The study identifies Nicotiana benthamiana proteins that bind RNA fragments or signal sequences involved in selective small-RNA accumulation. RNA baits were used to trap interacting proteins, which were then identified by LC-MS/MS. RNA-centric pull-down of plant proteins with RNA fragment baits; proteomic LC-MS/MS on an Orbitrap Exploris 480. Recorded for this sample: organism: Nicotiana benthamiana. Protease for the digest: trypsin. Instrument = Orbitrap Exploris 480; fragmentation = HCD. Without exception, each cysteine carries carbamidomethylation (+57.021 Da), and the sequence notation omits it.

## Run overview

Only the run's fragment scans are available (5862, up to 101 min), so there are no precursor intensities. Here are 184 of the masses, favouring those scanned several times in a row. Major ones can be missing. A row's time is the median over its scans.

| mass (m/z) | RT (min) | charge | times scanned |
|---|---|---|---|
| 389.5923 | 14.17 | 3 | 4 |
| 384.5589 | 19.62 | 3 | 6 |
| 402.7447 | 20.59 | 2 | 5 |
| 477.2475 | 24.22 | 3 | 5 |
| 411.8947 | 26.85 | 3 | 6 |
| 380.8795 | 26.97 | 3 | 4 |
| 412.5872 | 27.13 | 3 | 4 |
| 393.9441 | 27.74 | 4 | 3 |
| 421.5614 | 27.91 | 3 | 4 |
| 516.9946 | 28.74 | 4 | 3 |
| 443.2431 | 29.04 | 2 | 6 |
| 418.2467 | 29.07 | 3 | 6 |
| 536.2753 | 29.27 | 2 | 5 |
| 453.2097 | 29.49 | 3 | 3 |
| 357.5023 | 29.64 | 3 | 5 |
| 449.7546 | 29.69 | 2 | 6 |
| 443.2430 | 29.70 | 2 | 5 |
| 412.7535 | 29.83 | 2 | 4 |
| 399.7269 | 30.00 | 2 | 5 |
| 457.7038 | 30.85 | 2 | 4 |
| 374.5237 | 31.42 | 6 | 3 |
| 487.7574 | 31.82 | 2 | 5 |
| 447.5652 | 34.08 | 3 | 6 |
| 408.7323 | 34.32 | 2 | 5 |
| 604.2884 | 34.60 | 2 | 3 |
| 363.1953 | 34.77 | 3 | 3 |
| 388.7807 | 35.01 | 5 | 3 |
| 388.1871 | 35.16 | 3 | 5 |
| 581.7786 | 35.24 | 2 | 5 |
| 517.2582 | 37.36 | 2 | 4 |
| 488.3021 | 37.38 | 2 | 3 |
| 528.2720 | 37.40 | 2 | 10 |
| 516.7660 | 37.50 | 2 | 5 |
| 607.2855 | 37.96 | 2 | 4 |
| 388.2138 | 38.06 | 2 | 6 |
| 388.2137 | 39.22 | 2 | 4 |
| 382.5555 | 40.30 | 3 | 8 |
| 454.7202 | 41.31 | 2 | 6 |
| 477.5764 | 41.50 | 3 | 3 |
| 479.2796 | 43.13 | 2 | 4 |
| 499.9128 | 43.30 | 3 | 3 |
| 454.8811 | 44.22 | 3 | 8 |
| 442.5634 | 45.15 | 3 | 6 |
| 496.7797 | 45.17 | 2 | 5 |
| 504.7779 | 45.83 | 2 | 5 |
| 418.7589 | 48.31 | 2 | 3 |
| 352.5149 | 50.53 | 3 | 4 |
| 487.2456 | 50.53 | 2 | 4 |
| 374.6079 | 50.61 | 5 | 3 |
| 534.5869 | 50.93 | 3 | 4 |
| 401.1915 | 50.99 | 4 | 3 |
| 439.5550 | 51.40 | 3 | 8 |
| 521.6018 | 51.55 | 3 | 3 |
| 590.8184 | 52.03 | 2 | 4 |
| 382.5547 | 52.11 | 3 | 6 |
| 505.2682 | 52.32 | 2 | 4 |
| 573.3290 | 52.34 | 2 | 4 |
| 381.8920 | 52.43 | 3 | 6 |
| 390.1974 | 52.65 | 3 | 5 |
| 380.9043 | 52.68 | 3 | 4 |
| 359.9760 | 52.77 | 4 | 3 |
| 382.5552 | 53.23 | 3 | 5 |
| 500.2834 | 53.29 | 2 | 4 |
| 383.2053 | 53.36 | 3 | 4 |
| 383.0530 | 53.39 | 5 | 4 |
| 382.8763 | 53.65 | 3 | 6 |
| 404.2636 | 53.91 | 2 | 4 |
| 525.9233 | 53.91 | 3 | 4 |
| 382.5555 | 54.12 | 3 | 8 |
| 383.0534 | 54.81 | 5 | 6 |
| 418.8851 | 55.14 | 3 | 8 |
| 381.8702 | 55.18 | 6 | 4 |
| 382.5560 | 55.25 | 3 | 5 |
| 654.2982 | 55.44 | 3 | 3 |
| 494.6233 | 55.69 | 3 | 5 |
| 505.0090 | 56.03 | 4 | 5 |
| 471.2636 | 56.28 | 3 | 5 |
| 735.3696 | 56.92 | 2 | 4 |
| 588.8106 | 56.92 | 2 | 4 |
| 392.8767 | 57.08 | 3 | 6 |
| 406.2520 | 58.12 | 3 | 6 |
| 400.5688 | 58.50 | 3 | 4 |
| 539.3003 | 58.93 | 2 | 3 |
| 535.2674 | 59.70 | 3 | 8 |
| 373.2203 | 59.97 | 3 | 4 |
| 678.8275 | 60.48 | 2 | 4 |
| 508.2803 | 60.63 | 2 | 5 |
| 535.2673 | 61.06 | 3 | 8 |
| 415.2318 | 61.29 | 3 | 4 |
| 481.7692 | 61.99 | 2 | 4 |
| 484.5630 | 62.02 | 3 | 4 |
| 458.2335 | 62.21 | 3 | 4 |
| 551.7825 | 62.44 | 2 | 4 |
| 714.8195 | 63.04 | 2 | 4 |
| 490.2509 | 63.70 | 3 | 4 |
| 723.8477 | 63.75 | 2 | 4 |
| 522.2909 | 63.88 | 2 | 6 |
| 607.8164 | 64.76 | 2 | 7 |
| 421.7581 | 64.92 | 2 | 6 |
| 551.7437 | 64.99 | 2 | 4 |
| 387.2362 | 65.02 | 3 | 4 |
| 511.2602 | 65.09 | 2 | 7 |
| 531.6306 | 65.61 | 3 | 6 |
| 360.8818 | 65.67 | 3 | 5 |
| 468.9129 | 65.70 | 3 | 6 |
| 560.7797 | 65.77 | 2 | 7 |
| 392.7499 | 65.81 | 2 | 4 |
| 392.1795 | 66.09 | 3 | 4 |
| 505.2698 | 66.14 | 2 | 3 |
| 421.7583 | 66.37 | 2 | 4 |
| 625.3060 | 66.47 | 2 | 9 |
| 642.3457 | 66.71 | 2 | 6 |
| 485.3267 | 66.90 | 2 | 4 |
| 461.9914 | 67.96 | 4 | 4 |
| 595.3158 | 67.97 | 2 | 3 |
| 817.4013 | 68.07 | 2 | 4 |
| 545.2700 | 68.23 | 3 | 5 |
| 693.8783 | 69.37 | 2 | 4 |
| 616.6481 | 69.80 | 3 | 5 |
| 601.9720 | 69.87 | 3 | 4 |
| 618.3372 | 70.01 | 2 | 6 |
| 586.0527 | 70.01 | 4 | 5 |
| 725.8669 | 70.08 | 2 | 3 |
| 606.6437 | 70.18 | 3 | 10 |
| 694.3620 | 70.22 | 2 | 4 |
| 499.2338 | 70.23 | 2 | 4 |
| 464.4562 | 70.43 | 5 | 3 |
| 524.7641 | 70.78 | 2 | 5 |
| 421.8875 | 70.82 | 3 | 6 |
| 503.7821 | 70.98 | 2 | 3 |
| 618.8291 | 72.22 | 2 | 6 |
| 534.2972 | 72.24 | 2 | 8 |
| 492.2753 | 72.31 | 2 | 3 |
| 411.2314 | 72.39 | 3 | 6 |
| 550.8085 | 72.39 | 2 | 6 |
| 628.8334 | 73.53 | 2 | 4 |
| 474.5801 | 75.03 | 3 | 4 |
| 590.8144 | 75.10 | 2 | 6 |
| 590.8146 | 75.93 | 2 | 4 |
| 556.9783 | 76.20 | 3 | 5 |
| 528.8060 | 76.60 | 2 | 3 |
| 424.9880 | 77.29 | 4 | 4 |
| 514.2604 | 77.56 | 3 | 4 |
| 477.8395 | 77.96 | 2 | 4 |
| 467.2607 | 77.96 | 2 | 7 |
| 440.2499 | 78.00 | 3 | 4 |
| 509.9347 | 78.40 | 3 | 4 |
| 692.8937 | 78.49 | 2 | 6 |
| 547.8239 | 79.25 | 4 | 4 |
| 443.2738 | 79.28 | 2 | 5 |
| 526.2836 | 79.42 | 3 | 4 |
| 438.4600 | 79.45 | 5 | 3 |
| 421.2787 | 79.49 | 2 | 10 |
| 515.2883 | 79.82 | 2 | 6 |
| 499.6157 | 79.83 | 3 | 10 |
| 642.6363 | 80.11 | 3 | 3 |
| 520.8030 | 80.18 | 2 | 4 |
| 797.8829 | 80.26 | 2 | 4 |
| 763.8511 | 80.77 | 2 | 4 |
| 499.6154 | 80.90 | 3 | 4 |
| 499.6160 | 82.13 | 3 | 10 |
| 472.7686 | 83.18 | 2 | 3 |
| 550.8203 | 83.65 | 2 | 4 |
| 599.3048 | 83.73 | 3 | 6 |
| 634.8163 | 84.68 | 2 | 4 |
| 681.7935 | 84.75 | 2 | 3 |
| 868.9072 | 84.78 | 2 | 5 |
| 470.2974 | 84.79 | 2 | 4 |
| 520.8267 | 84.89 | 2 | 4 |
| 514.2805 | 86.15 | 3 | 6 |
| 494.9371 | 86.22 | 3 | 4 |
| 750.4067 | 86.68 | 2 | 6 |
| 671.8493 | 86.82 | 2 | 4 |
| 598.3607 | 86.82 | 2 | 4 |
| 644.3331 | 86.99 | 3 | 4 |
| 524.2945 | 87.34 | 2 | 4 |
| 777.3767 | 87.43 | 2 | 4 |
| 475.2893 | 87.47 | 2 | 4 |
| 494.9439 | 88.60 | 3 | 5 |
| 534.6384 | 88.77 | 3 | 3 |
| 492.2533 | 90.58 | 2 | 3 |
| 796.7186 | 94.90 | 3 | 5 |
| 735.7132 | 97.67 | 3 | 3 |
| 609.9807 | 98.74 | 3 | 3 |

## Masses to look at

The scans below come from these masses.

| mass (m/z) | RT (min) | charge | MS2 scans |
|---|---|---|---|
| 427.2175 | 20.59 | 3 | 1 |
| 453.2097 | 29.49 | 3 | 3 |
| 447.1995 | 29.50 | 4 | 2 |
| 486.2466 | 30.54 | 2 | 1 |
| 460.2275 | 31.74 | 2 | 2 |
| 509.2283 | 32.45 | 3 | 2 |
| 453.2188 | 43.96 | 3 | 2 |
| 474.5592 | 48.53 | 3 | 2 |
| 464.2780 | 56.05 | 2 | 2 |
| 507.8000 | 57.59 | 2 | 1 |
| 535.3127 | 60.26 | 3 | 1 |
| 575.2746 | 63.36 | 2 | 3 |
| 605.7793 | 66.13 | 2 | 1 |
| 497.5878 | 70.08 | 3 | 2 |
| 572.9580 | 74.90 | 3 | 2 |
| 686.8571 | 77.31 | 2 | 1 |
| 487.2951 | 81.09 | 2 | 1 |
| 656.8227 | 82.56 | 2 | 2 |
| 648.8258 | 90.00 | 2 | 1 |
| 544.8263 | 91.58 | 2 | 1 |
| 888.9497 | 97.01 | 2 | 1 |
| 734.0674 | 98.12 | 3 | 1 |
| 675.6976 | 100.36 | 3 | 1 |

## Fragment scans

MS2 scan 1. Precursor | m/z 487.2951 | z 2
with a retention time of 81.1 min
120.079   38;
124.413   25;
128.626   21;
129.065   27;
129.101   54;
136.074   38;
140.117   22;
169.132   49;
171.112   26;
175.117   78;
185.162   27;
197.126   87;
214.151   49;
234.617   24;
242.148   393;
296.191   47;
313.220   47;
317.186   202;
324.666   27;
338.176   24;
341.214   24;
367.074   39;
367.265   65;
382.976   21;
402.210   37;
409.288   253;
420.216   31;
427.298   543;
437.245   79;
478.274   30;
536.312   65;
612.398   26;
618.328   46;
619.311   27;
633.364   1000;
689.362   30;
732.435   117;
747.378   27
Marked peaks: y5 (633.364), b3 (242.148), y5^2+ (317.186), y6 (732.435), internal-VP (197.126), y3 (437.245), y1 (175.117), y4 (536.312), a3 (214.151), internal-VP-CO (169.132), internal-VPV (296.191), a4 (313.220), imm Y (136.074), y3-NH3 (420.216), b2 (129.065), internal-GI (171.112), y2 (338.176), b4 (341.214)
Best candidate: AGIVPVVYR
Chance of being right: 0.99

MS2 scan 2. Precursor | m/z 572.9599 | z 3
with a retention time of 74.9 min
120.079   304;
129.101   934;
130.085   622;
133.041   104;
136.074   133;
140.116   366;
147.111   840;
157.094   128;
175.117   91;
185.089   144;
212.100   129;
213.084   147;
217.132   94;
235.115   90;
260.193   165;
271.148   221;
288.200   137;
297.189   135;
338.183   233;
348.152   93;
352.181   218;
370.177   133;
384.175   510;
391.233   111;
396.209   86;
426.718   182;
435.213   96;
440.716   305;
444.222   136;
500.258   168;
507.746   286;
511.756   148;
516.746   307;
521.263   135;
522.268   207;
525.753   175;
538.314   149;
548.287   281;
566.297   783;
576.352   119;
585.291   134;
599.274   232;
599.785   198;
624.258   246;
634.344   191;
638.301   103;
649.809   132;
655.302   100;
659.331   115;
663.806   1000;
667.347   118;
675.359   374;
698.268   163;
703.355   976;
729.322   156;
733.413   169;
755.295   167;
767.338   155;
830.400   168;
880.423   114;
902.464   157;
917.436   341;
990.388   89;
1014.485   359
Marked peaks: b11^2+ (663.806), b6 (703.355), y1-H2O (129.101), y1 (147.111), b5 (566.297), y1-NH3 (130.085), a6 (675.359), y8 (1014.485), y7 (917.436), b9-H2O^2+ (516.746), imm F (120.079), y8^2+ (507.746), b5-H2O (548.287), internal-PSYFE (624.258), b2 (271.148), b6^2+ (352.181), b9^2+ (525.753), y6 (830.400), internal-PSYFEM (755.295), y2 (260.193), b12^2+ (729.322), internal-PS (185.089), b8^2+ (444.222), imm Y (136.074), internal-NP (212.100), internal-PS-CO (157.094), y3 (391.233), b8-H2O^2+ (435.213), internal-PSY (348.152), internal-HP (235.115)
Best candidate: RNPPTHPSYFEMIK
Chance of being right: 0.90

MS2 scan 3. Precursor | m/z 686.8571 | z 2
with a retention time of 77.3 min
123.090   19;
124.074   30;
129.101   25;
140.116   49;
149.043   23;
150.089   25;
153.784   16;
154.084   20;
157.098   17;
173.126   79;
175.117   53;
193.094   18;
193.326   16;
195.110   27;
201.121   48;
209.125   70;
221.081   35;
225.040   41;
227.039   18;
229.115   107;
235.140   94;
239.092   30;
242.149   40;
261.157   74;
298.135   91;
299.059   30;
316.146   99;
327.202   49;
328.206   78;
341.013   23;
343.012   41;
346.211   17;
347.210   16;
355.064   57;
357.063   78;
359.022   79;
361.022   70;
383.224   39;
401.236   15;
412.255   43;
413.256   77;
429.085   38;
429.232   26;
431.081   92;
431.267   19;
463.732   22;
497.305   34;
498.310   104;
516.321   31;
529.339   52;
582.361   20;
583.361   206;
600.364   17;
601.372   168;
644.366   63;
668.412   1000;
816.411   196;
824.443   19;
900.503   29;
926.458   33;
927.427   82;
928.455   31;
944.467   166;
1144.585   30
Marked peaks: y7 (816.411), y8 (944.467), b2 (229.115), b3 (316.146), b3-H2O (298.135), y5 (644.366), y1 (175.117), y4 (529.339), a2 (201.121), y8-H2O (926.458), y10 (1144.585), b4 (429.232), y8-H2O^2+ (463.732), a4 (401.236)
Best candidate: LDSIQGDDQLIR
Chance of being right: 0.99

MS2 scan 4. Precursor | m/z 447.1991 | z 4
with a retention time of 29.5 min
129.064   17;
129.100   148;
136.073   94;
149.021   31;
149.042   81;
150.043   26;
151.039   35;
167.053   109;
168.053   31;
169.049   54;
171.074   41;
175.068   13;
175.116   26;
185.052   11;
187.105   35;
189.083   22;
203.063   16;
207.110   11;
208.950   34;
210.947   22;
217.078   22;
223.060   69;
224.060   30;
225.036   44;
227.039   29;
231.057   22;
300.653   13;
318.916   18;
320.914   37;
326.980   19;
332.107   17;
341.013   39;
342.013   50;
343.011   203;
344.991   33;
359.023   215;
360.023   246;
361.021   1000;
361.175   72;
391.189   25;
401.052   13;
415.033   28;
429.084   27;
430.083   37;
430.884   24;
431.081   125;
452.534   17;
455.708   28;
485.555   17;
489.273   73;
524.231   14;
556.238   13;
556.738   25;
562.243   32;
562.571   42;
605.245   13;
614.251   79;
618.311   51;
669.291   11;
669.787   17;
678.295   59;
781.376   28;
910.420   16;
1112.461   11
Marked peaks: imm Y (136.073), y10^2+ (614.251), y4 (489.273), y3 (361.175), y11^2+ (678.295), y5 (618.311), y14^3+ (562.243), y7^2+ (455.708), y6 (781.376), y1 (175.116), y6^2+ (391.189), y9^2+ (556.738), a2 (189.083), b2 (217.078), y12^3+ (485.555), b3 (332.107), y11^3+ (452.534), y11-NH3^2+ (669.787), y7 (910.420), y10-H2O^2+ (605.245), y5-H2O^2+ (300.653), y9 (1112.461), y11-H2O^2+ (669.291)
Best candidate: TDDVKDSDEYEKGER
Chance of being right: 0.99

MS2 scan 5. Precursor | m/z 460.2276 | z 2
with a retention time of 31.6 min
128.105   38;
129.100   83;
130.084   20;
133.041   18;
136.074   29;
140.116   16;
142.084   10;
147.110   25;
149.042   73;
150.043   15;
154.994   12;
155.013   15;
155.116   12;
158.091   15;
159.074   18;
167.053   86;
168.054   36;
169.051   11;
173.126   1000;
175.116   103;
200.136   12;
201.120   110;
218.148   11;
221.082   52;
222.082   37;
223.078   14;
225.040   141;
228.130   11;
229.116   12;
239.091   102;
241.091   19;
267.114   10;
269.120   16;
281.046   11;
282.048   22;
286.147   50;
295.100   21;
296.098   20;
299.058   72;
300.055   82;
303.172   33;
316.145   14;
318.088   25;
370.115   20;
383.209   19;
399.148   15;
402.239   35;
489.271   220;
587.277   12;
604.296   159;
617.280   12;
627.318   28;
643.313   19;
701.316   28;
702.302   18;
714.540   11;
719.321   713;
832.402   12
Marked peaks: a2 (173.126), y6 (719.321), y4 (489.271), y5 (604.296), b2 (201.120), y1 (175.116), y2-NH3 (286.147), y3 (402.239), y2 (303.172), y6-H2O (701.316), internal-DDS (318.088), y1-NH3 (158.091), b3 (316.145), y7 (832.402), internal-ID (229.116), internal-VQ-CO (200.136), internal-VQ (228.130)
Best candidate: SIDDSVQR
Chance of being right: 0.99

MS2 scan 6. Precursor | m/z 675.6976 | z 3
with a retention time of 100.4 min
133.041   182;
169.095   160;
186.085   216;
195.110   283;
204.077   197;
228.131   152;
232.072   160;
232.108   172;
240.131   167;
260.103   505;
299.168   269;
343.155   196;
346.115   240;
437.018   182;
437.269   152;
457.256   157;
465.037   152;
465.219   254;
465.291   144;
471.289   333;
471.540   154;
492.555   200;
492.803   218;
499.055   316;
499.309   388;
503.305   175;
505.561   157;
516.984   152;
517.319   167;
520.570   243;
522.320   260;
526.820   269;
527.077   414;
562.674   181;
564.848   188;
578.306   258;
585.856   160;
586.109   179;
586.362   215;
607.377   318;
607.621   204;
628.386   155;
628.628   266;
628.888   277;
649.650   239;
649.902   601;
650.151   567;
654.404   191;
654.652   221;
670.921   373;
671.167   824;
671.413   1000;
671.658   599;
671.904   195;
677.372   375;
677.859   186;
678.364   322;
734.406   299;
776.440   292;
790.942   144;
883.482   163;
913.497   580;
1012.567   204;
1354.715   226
Marked peaks: y9 (913.497), b2 (260.103), y7 (677.372), y14^2+ (734.406), y8 (776.440), internal-ANL (299.168), y6 (578.306), y5 (465.219), internal-CAN (346.115), y13 (1354.715), y10 (1012.567), internal-LND (343.155), y13^2+ (677.859), imm C(cam) (133.041), a2 (232.108), y17^2+ (883.482), y9^2+ (457.256), y15^2+ (790.942)
Best candidate: VCANLLNDLVHVVIGSSSK
Chance of being right: 0.99

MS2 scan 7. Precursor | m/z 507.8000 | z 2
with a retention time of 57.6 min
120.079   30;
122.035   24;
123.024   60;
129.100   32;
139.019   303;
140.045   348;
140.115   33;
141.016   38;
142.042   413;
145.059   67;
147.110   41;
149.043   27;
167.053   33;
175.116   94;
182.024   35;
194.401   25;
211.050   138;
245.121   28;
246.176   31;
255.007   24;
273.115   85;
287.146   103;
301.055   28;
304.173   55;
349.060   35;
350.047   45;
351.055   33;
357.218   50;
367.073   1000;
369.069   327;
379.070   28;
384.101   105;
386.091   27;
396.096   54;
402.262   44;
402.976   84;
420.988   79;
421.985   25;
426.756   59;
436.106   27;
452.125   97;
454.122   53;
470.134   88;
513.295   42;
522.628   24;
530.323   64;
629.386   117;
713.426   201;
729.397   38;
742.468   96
Marked peaks: y6 (629.386), y7 (742.468), b3 (273.115), b2 (145.059), y5 (530.323), y4 (402.262), y5-NH3 (513.295), y1 (147.110), y1-H2O (129.100), y2 (246.176), a3 (245.121)
Best candidate: SGQLVQGVVK
Chance of being right: 0.90

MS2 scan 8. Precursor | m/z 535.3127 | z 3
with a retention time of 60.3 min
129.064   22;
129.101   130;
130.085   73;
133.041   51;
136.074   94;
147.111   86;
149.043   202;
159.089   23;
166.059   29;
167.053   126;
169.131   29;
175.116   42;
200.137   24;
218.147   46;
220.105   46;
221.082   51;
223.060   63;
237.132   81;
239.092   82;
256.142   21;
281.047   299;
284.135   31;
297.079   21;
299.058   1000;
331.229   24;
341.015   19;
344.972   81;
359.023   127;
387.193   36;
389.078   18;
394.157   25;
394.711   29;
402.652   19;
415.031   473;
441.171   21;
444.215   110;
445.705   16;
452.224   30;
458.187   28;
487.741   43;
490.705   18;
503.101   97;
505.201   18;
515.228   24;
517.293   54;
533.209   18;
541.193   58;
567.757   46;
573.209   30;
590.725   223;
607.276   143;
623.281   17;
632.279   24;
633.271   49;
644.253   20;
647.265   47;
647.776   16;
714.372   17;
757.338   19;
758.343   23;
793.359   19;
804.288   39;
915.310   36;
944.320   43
Marked peaks: no assignments
Best candidate: unknown

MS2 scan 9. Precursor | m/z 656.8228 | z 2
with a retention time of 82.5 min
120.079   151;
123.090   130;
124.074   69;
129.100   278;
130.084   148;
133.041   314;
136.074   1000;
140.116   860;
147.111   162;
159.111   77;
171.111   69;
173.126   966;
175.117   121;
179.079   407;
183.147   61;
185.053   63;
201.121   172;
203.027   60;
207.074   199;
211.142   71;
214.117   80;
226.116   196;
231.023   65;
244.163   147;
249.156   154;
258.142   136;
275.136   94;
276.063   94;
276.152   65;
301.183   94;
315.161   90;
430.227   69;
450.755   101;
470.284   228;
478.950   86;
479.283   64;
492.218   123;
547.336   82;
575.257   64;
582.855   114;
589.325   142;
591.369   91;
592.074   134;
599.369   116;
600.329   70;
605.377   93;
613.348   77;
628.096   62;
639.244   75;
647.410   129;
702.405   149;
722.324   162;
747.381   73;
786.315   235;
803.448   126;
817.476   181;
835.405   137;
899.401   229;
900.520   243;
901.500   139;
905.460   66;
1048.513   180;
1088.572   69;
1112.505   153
Marked peaks: a2 (173.126), imm C(cam) (133.041), y1-H2O (129.100), y6 (786.315), y7 (899.401), y10-CH4SO (1048.513), b2 (201.121), y1 (147.111), y6-CH4SO (722.324), y10 (1112.505), imm F (120.079), y1-NH3 (130.084), y7-CH4SO (835.405), b3 (258.142), y4 (492.218), b4 (315.161), internal-GGV (214.117), y5-CH4SO (575.257)
Best candidate: SIGGVIFM(ox)CNAK
Chance of being right: 0.99

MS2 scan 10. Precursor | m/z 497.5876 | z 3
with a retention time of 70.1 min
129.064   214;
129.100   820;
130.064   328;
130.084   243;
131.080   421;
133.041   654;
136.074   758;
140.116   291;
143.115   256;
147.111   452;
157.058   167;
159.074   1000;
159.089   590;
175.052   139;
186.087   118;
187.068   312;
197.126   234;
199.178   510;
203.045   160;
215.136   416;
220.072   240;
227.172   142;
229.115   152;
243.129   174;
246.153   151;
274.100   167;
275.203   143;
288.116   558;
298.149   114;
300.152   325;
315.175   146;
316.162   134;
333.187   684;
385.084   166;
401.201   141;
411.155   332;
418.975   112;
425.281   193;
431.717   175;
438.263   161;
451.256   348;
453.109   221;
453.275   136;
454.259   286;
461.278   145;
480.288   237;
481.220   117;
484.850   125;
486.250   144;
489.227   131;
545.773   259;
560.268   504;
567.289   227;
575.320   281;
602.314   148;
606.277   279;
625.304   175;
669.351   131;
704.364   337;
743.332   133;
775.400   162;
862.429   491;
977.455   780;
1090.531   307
Marked peaks: b2 (159.074), y1-H2O (129.100), y8 (977.455), imm W (159.089), b3 (288.116), y7 (862.429), y1 (147.111), a2 (131.080), y5 (704.364), internal-GEI (300.152), y9 (1090.531), y4 (575.320), y9^2+ (545.773), y1-NH3 (130.084), y7^2+ (431.717), internal-DSA (274.100), y6 (775.400), y10^2+ (602.314), y3 (461.278), y2 (275.203), b4 (401.201), y8^2+ (489.227)
Best candidate: TGEIIDSAENWKK
Chance of being right: 0.99

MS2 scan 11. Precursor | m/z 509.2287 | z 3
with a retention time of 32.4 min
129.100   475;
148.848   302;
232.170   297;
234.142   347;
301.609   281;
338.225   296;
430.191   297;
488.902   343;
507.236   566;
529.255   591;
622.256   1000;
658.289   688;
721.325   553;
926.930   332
Marked peaks: y6 (622.256), b6 (658.289), b5 (529.255), y5 (507.236), y7 (721.325), y1-H2O (129.100), y2 (234.142), b4 (430.191)
Best candidate: KDADVEM(ox)VDADSSK
Chance of being right: 0.90

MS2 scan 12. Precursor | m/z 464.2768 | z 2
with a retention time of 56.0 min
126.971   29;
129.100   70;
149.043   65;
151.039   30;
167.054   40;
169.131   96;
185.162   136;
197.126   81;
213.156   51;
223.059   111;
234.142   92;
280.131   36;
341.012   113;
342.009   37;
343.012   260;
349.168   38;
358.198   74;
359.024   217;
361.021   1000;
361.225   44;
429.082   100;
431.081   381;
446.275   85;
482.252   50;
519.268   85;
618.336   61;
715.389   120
Marked peaks: a2 (185.162), y7 (715.389), y2 (234.142), y5 (519.268), y7^2+ (358.198), y1-H2O (129.100), y6 (618.336), b2 (213.156), y3 (349.168)
Best candidate: IVPVAVDSK
Chance of being right: 0.90

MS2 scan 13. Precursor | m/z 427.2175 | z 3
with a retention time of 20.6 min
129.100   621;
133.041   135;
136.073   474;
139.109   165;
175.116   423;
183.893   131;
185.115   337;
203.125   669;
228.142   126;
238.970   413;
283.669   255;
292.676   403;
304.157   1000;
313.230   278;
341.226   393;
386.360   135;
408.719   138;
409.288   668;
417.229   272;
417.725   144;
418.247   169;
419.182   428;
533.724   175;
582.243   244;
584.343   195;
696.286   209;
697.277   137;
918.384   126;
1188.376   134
Marked peaks: y2 (304.157), imm Y (136.073), y3 (419.182), y1 (175.116), b5^2+ (292.676), b3 (341.226), a3 (313.230), b5-H2O^2+ (283.669), y4 (582.243), y5 (696.286), b5 (584.343), b2 (228.142)
Best candidate: RAIKDNYDER
Chance of being right: 0.99

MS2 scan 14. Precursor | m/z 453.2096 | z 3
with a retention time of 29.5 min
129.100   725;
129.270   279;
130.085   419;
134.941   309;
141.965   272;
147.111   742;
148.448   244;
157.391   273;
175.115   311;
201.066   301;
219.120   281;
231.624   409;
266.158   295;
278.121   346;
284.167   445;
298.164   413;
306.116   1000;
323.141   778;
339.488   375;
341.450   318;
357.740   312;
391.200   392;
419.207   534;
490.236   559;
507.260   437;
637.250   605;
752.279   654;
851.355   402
Marked peaks: b3-NH3 (306.116), b3 (323.141), y1 (147.111), y1-H2O (129.100), y6 (752.279), y5 (637.250), b5-NH3 (490.236), b5 (507.260), y1-NH3 (130.085), y7 (851.355)
Best candidate: QGHIAVDCTNDK
Chance of being right: 0.90

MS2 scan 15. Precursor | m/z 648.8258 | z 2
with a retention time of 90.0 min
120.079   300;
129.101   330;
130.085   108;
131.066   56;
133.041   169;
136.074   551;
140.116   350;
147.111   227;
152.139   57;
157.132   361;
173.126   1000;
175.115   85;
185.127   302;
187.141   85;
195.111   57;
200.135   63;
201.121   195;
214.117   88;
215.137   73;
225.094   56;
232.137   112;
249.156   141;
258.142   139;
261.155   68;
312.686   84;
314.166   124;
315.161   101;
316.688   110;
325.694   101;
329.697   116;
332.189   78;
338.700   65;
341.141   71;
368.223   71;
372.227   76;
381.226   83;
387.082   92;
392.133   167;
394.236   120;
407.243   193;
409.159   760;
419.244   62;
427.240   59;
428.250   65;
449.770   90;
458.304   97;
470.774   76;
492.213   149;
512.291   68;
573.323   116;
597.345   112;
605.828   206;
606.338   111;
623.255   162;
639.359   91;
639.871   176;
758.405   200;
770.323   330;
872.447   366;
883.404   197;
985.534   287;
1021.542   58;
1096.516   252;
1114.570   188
Against scan 9, the neutral mass is about 15.99 Da lighter. Shared peaks include scan 9's b2, b3, b4, y1 and y4. Shifted by that mass: scan 9's y6 to 770.323, y7 to 883.404, y10 to 1096.516.
Marked peaks: a2 (173.126), y1-H2O (129.101), y6 (770.323), imm F (120.079), y10 (1096.516), y1 (147.111), y7 (883.404), b2 (201.121), imm C(cam) (133.041), y5 (623.255), y4 (492.213), b3 (258.142), y1-NH3 (130.085), b4 (315.161), internal-GGV (214.117), y3 (332.189), y2-H2O (200.135)
Best candidate: SIGGVIFMCNAK
Chance of being right: 0.99

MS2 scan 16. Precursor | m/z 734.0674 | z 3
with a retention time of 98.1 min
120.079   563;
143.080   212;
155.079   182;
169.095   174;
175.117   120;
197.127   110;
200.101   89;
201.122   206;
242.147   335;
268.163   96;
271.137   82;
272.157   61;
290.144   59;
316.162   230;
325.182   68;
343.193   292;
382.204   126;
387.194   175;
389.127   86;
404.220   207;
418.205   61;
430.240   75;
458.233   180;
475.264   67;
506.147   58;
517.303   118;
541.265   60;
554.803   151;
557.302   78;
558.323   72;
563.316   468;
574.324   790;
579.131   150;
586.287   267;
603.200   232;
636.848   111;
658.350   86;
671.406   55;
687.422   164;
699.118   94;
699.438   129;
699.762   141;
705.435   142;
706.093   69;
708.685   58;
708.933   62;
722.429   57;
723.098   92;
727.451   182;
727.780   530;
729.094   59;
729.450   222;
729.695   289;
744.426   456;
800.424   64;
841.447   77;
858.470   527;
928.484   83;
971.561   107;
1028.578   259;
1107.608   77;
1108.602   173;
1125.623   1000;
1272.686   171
Marked peaks: y12 (1125.623), y6 (574.324), imm F (120.079), y9 (858.470), y12^2+ (563.316), y8 (744.426), b3 (242.147), b4 (343.193), internal-PAFAAQ (586.287), y11 (1028.578), internal-PAF (316.162), b2 (143.080), y4 (404.220), internal-VT (201.122), internal-PG (155.079), internal-PAFAA (458.233), y4-NH3 (387.194), internal-PA (169.095), y12-NH3 (1108.602), y13 (1272.686), y12-NH3^2+ (554.803), internal-PGLN (382.204), y1 (175.117), y5 (517.303), y13^2+ (636.848), y10 (971.561), internal-PGL (268.163), internal-AQ (200.101), b7 (658.350), b10 (928.484), internal-AAQ (271.137), y6-NH3 (557.302), y12-H2O (1107.608), y9-NH3 (841.447), b4-H2O (325.182), b9 (800.424), internal-AVT (272.157), internal-FAAQ (418.205), internal-AFA (290.144)
Best candidate: AAVTPAFAAQFPGLNGLGLSAAR
Chance of being right: 0.99

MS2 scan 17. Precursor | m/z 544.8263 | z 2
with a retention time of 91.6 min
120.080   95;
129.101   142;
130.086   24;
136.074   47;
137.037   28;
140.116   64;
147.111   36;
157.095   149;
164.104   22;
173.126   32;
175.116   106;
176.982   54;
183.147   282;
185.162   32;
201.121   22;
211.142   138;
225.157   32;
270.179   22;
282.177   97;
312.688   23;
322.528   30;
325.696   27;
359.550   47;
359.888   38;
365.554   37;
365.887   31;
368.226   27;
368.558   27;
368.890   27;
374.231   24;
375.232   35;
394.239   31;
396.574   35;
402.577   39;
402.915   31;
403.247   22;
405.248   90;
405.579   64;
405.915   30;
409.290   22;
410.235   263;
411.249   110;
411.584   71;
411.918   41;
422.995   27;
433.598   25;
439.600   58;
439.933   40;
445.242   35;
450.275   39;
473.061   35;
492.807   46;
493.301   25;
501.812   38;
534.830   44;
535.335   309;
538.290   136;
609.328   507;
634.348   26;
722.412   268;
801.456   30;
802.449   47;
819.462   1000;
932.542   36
Marked peaks: y7 (819.462), y5 (609.328), internal-IP-CO (183.147), y6 (722.412), y7^2+ (410.235), b2 (157.095), a2 (129.101), internal-IP (211.142), y4 (538.290), y1 (175.116), internal-PLA (282.177), imm Y (136.074), y7-NH3 (802.449), y8 (932.542), internal-PLAY (445.242), y3 (375.232), internal-SI-CO (173.126), b8 (801.456), internal-SI (201.121), b3 (270.179)
Best candidate: GVIPLAYSIR
Chance of being right: 0.99

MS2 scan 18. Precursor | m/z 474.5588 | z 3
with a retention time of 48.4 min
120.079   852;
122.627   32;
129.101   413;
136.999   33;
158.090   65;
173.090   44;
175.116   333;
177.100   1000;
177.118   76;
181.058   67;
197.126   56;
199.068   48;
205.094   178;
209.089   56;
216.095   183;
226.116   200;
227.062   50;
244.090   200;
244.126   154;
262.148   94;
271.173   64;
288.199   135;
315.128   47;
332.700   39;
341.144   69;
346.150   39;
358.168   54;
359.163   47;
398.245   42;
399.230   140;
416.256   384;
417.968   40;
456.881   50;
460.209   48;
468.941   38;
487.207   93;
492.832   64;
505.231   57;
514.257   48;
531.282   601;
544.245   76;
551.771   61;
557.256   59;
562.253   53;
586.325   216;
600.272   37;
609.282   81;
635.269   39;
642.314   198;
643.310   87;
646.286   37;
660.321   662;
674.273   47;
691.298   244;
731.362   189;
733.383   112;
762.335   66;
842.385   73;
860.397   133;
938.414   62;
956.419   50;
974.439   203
Marked peaks: a2 (177.100), imm F (120.079), y5 (660.321), y4 (531.282), y3 (416.256), y1 (175.116), b6 (691.298), y8 (974.439), internal-NE (244.090), y5-H2O (642.314), y6 (731.362), b4-NH3^2+ (216.095), b2 (205.094), internal-DK (244.126), y3-NH3 (399.230), y2 (288.199), y7 (860.397), internal-DKNE (487.207), y10^2+ (609.282), b5-H2O (544.245), y7-H2O (842.385), b7 (762.335), y1-NH3 (158.090), y2-NH3 (271.173), y9^2+ (551.771), internal-FDKN (505.231), internal-DKN (358.168), b5 (562.253), y4-NH3 (514.257), b6-NH3 (674.273), y3-H2O (398.245), b6^2+ (346.150), y10-H2O^2+ (600.272)
Best candidate: GFDKNEAEDQIR
Chance of being right: 0.99

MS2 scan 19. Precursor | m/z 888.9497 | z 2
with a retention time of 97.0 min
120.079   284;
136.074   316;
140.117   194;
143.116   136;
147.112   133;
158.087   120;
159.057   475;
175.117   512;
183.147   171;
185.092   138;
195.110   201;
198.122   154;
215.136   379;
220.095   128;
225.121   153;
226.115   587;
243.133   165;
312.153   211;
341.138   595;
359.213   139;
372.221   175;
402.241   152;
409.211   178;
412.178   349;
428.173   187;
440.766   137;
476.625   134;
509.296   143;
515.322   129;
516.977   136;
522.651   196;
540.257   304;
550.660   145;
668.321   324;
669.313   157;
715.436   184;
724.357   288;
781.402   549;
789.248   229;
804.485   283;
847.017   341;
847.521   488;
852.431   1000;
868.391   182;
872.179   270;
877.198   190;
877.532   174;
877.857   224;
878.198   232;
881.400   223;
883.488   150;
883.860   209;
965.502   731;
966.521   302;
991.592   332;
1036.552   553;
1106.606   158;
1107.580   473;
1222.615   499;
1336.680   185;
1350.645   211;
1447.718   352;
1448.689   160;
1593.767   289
Marked peaks: y7 (852.431), y8 (965.502), y9 (1036.552), y6 (781.402), y1 (175.117), y11 (1222.615), y10 (1107.580), a2 (215.136), y13 (1447.718), internal-PQDA (412.178), y5 (668.321), y4 (540.257), y13^2+ (724.357), imm F (120.079), b3-H2O (312.153), b13-H2O (1350.645), internal-SPQD (428.173), y3 (409.211), b2 (243.133), b2-H2O (225.121)
Best candidate: EISPQDAALAIQMSFR
Chance of being right: 0.75
Next best: ELSPQDAALAIQMSFR (0.20)
The sequence fits with Ile and with Leu.

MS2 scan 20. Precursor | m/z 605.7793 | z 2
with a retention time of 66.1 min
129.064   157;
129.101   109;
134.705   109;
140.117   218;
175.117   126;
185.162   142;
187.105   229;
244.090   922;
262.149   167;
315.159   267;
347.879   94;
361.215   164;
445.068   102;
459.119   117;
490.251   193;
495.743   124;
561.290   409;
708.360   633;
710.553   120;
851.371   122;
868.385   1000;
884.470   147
Marked peaks: y7 (868.385), b3 (244.090), y6 (708.360), y5 (561.290), internal-VS (187.105), y4 (490.251), y2 (262.149), y3 (361.215), b2 (129.064), y1 (175.117)
Best candidate: AGDVCFAEVSR
Chance of being right: 0.99

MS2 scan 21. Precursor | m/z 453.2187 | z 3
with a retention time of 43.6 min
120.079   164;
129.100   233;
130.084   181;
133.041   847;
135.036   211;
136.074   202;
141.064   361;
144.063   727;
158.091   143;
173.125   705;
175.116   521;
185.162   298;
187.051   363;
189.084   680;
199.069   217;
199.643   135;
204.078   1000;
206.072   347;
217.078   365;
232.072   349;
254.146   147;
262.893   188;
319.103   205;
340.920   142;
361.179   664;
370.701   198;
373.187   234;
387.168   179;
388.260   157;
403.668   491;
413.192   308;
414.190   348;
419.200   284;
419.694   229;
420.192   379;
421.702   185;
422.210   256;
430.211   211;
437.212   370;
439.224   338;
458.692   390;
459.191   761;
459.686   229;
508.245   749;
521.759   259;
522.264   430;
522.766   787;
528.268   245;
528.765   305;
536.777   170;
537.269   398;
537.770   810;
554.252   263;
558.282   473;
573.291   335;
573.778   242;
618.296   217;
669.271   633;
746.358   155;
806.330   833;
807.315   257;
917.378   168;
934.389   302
Marked peaks: no assignments
Best candidate: no reliable match

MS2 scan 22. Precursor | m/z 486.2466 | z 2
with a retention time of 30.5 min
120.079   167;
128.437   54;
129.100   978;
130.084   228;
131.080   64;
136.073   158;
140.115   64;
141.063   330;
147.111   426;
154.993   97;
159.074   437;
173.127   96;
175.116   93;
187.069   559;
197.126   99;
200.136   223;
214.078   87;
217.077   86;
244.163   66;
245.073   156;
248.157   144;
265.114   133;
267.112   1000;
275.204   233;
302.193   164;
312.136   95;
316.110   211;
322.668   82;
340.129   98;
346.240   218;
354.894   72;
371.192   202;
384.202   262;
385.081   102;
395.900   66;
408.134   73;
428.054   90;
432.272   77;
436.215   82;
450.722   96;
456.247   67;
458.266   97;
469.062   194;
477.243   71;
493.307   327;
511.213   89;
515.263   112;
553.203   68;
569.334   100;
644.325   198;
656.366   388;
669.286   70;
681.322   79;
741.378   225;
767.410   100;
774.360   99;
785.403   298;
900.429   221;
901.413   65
Marked peaks: y1-H2O (129.100), b2 (187.069), a2 (159.074), y1 (147.111), y5 (656.366), y4 (493.307), y6 (785.403), y6-H2O^2+ (384.202), y2 (275.204), y1-NH3 (130.084), y7 (900.429), y3 (346.240), b3 (316.110), imm F (120.079), imm Y (136.073), y7^2+ (450.722), internal-EYFA (511.213), internal-DEY (408.134)
Best candidate: ADEYFAKK
Chance of being right: 0.99

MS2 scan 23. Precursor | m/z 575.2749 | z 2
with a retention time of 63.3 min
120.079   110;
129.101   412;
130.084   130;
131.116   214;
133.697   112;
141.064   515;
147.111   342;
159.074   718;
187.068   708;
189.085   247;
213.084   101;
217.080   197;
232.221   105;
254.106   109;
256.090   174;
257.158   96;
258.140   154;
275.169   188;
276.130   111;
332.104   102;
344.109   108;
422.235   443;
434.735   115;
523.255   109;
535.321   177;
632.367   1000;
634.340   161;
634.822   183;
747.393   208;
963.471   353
Marked peaks: y5 (632.367), a2 (159.074), b2 (187.068), y3 (422.235), y1-H2O (129.101), y8 (963.471), y1 (147.111), internal-ES-CO (189.085), y6 (747.393), internal-ES (217.080), y2 (275.169), y4 (535.321), b3-H2O (256.090), y2-NH3 (258.140), y1-NH3 (130.084), internal-FQ (276.130), imm F (120.079), internal-SED (332.104), internal-DP (213.084), y2-H2O (257.158)
Best candidate: GESEDPLFQK
Chance of being right: 0.99

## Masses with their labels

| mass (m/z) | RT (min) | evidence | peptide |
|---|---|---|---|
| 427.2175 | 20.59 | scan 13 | RAIKDNYDER |
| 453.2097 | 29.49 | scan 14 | QGHIAVDCTNDK |
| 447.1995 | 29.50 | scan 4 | TDDVKDSDEYEKGER |
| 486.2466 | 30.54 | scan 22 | ADEYFAKK |
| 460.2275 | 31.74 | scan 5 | SIDDSVQR |
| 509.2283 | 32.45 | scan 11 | KDADVEM(ox)VDADSSK |
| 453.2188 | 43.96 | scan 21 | unknown |
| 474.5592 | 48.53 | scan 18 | GFDKNEAEDQIR |
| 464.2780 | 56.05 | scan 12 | IVPVAVDSK |
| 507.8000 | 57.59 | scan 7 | SGQLVQGVVK |
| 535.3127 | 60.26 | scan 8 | unknown |
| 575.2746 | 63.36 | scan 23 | GESEDPLFQK |
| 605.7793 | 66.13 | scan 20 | AGDVCFAEVSR |
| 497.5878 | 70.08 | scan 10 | TGEIIDSAENWKK |
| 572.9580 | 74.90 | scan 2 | RNPPTHPSYFEMIK |
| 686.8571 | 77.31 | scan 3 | LDSIQGDDQLIR |
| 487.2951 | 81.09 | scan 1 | AGIVPVVYR |
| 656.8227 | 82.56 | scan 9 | SIGGVIFM(ox)CNAK |
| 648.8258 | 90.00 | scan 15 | SIGGVIFMCNAK |
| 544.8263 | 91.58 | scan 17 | GVIPLAYSIR |
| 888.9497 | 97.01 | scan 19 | EISPQDAALAIQMSFR (I or L uncertain) |
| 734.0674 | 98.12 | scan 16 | AAVTPAFAAQFPGLNGLGLSAAR |
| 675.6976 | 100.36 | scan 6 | VCANLLNDLVHVVIGSSSK |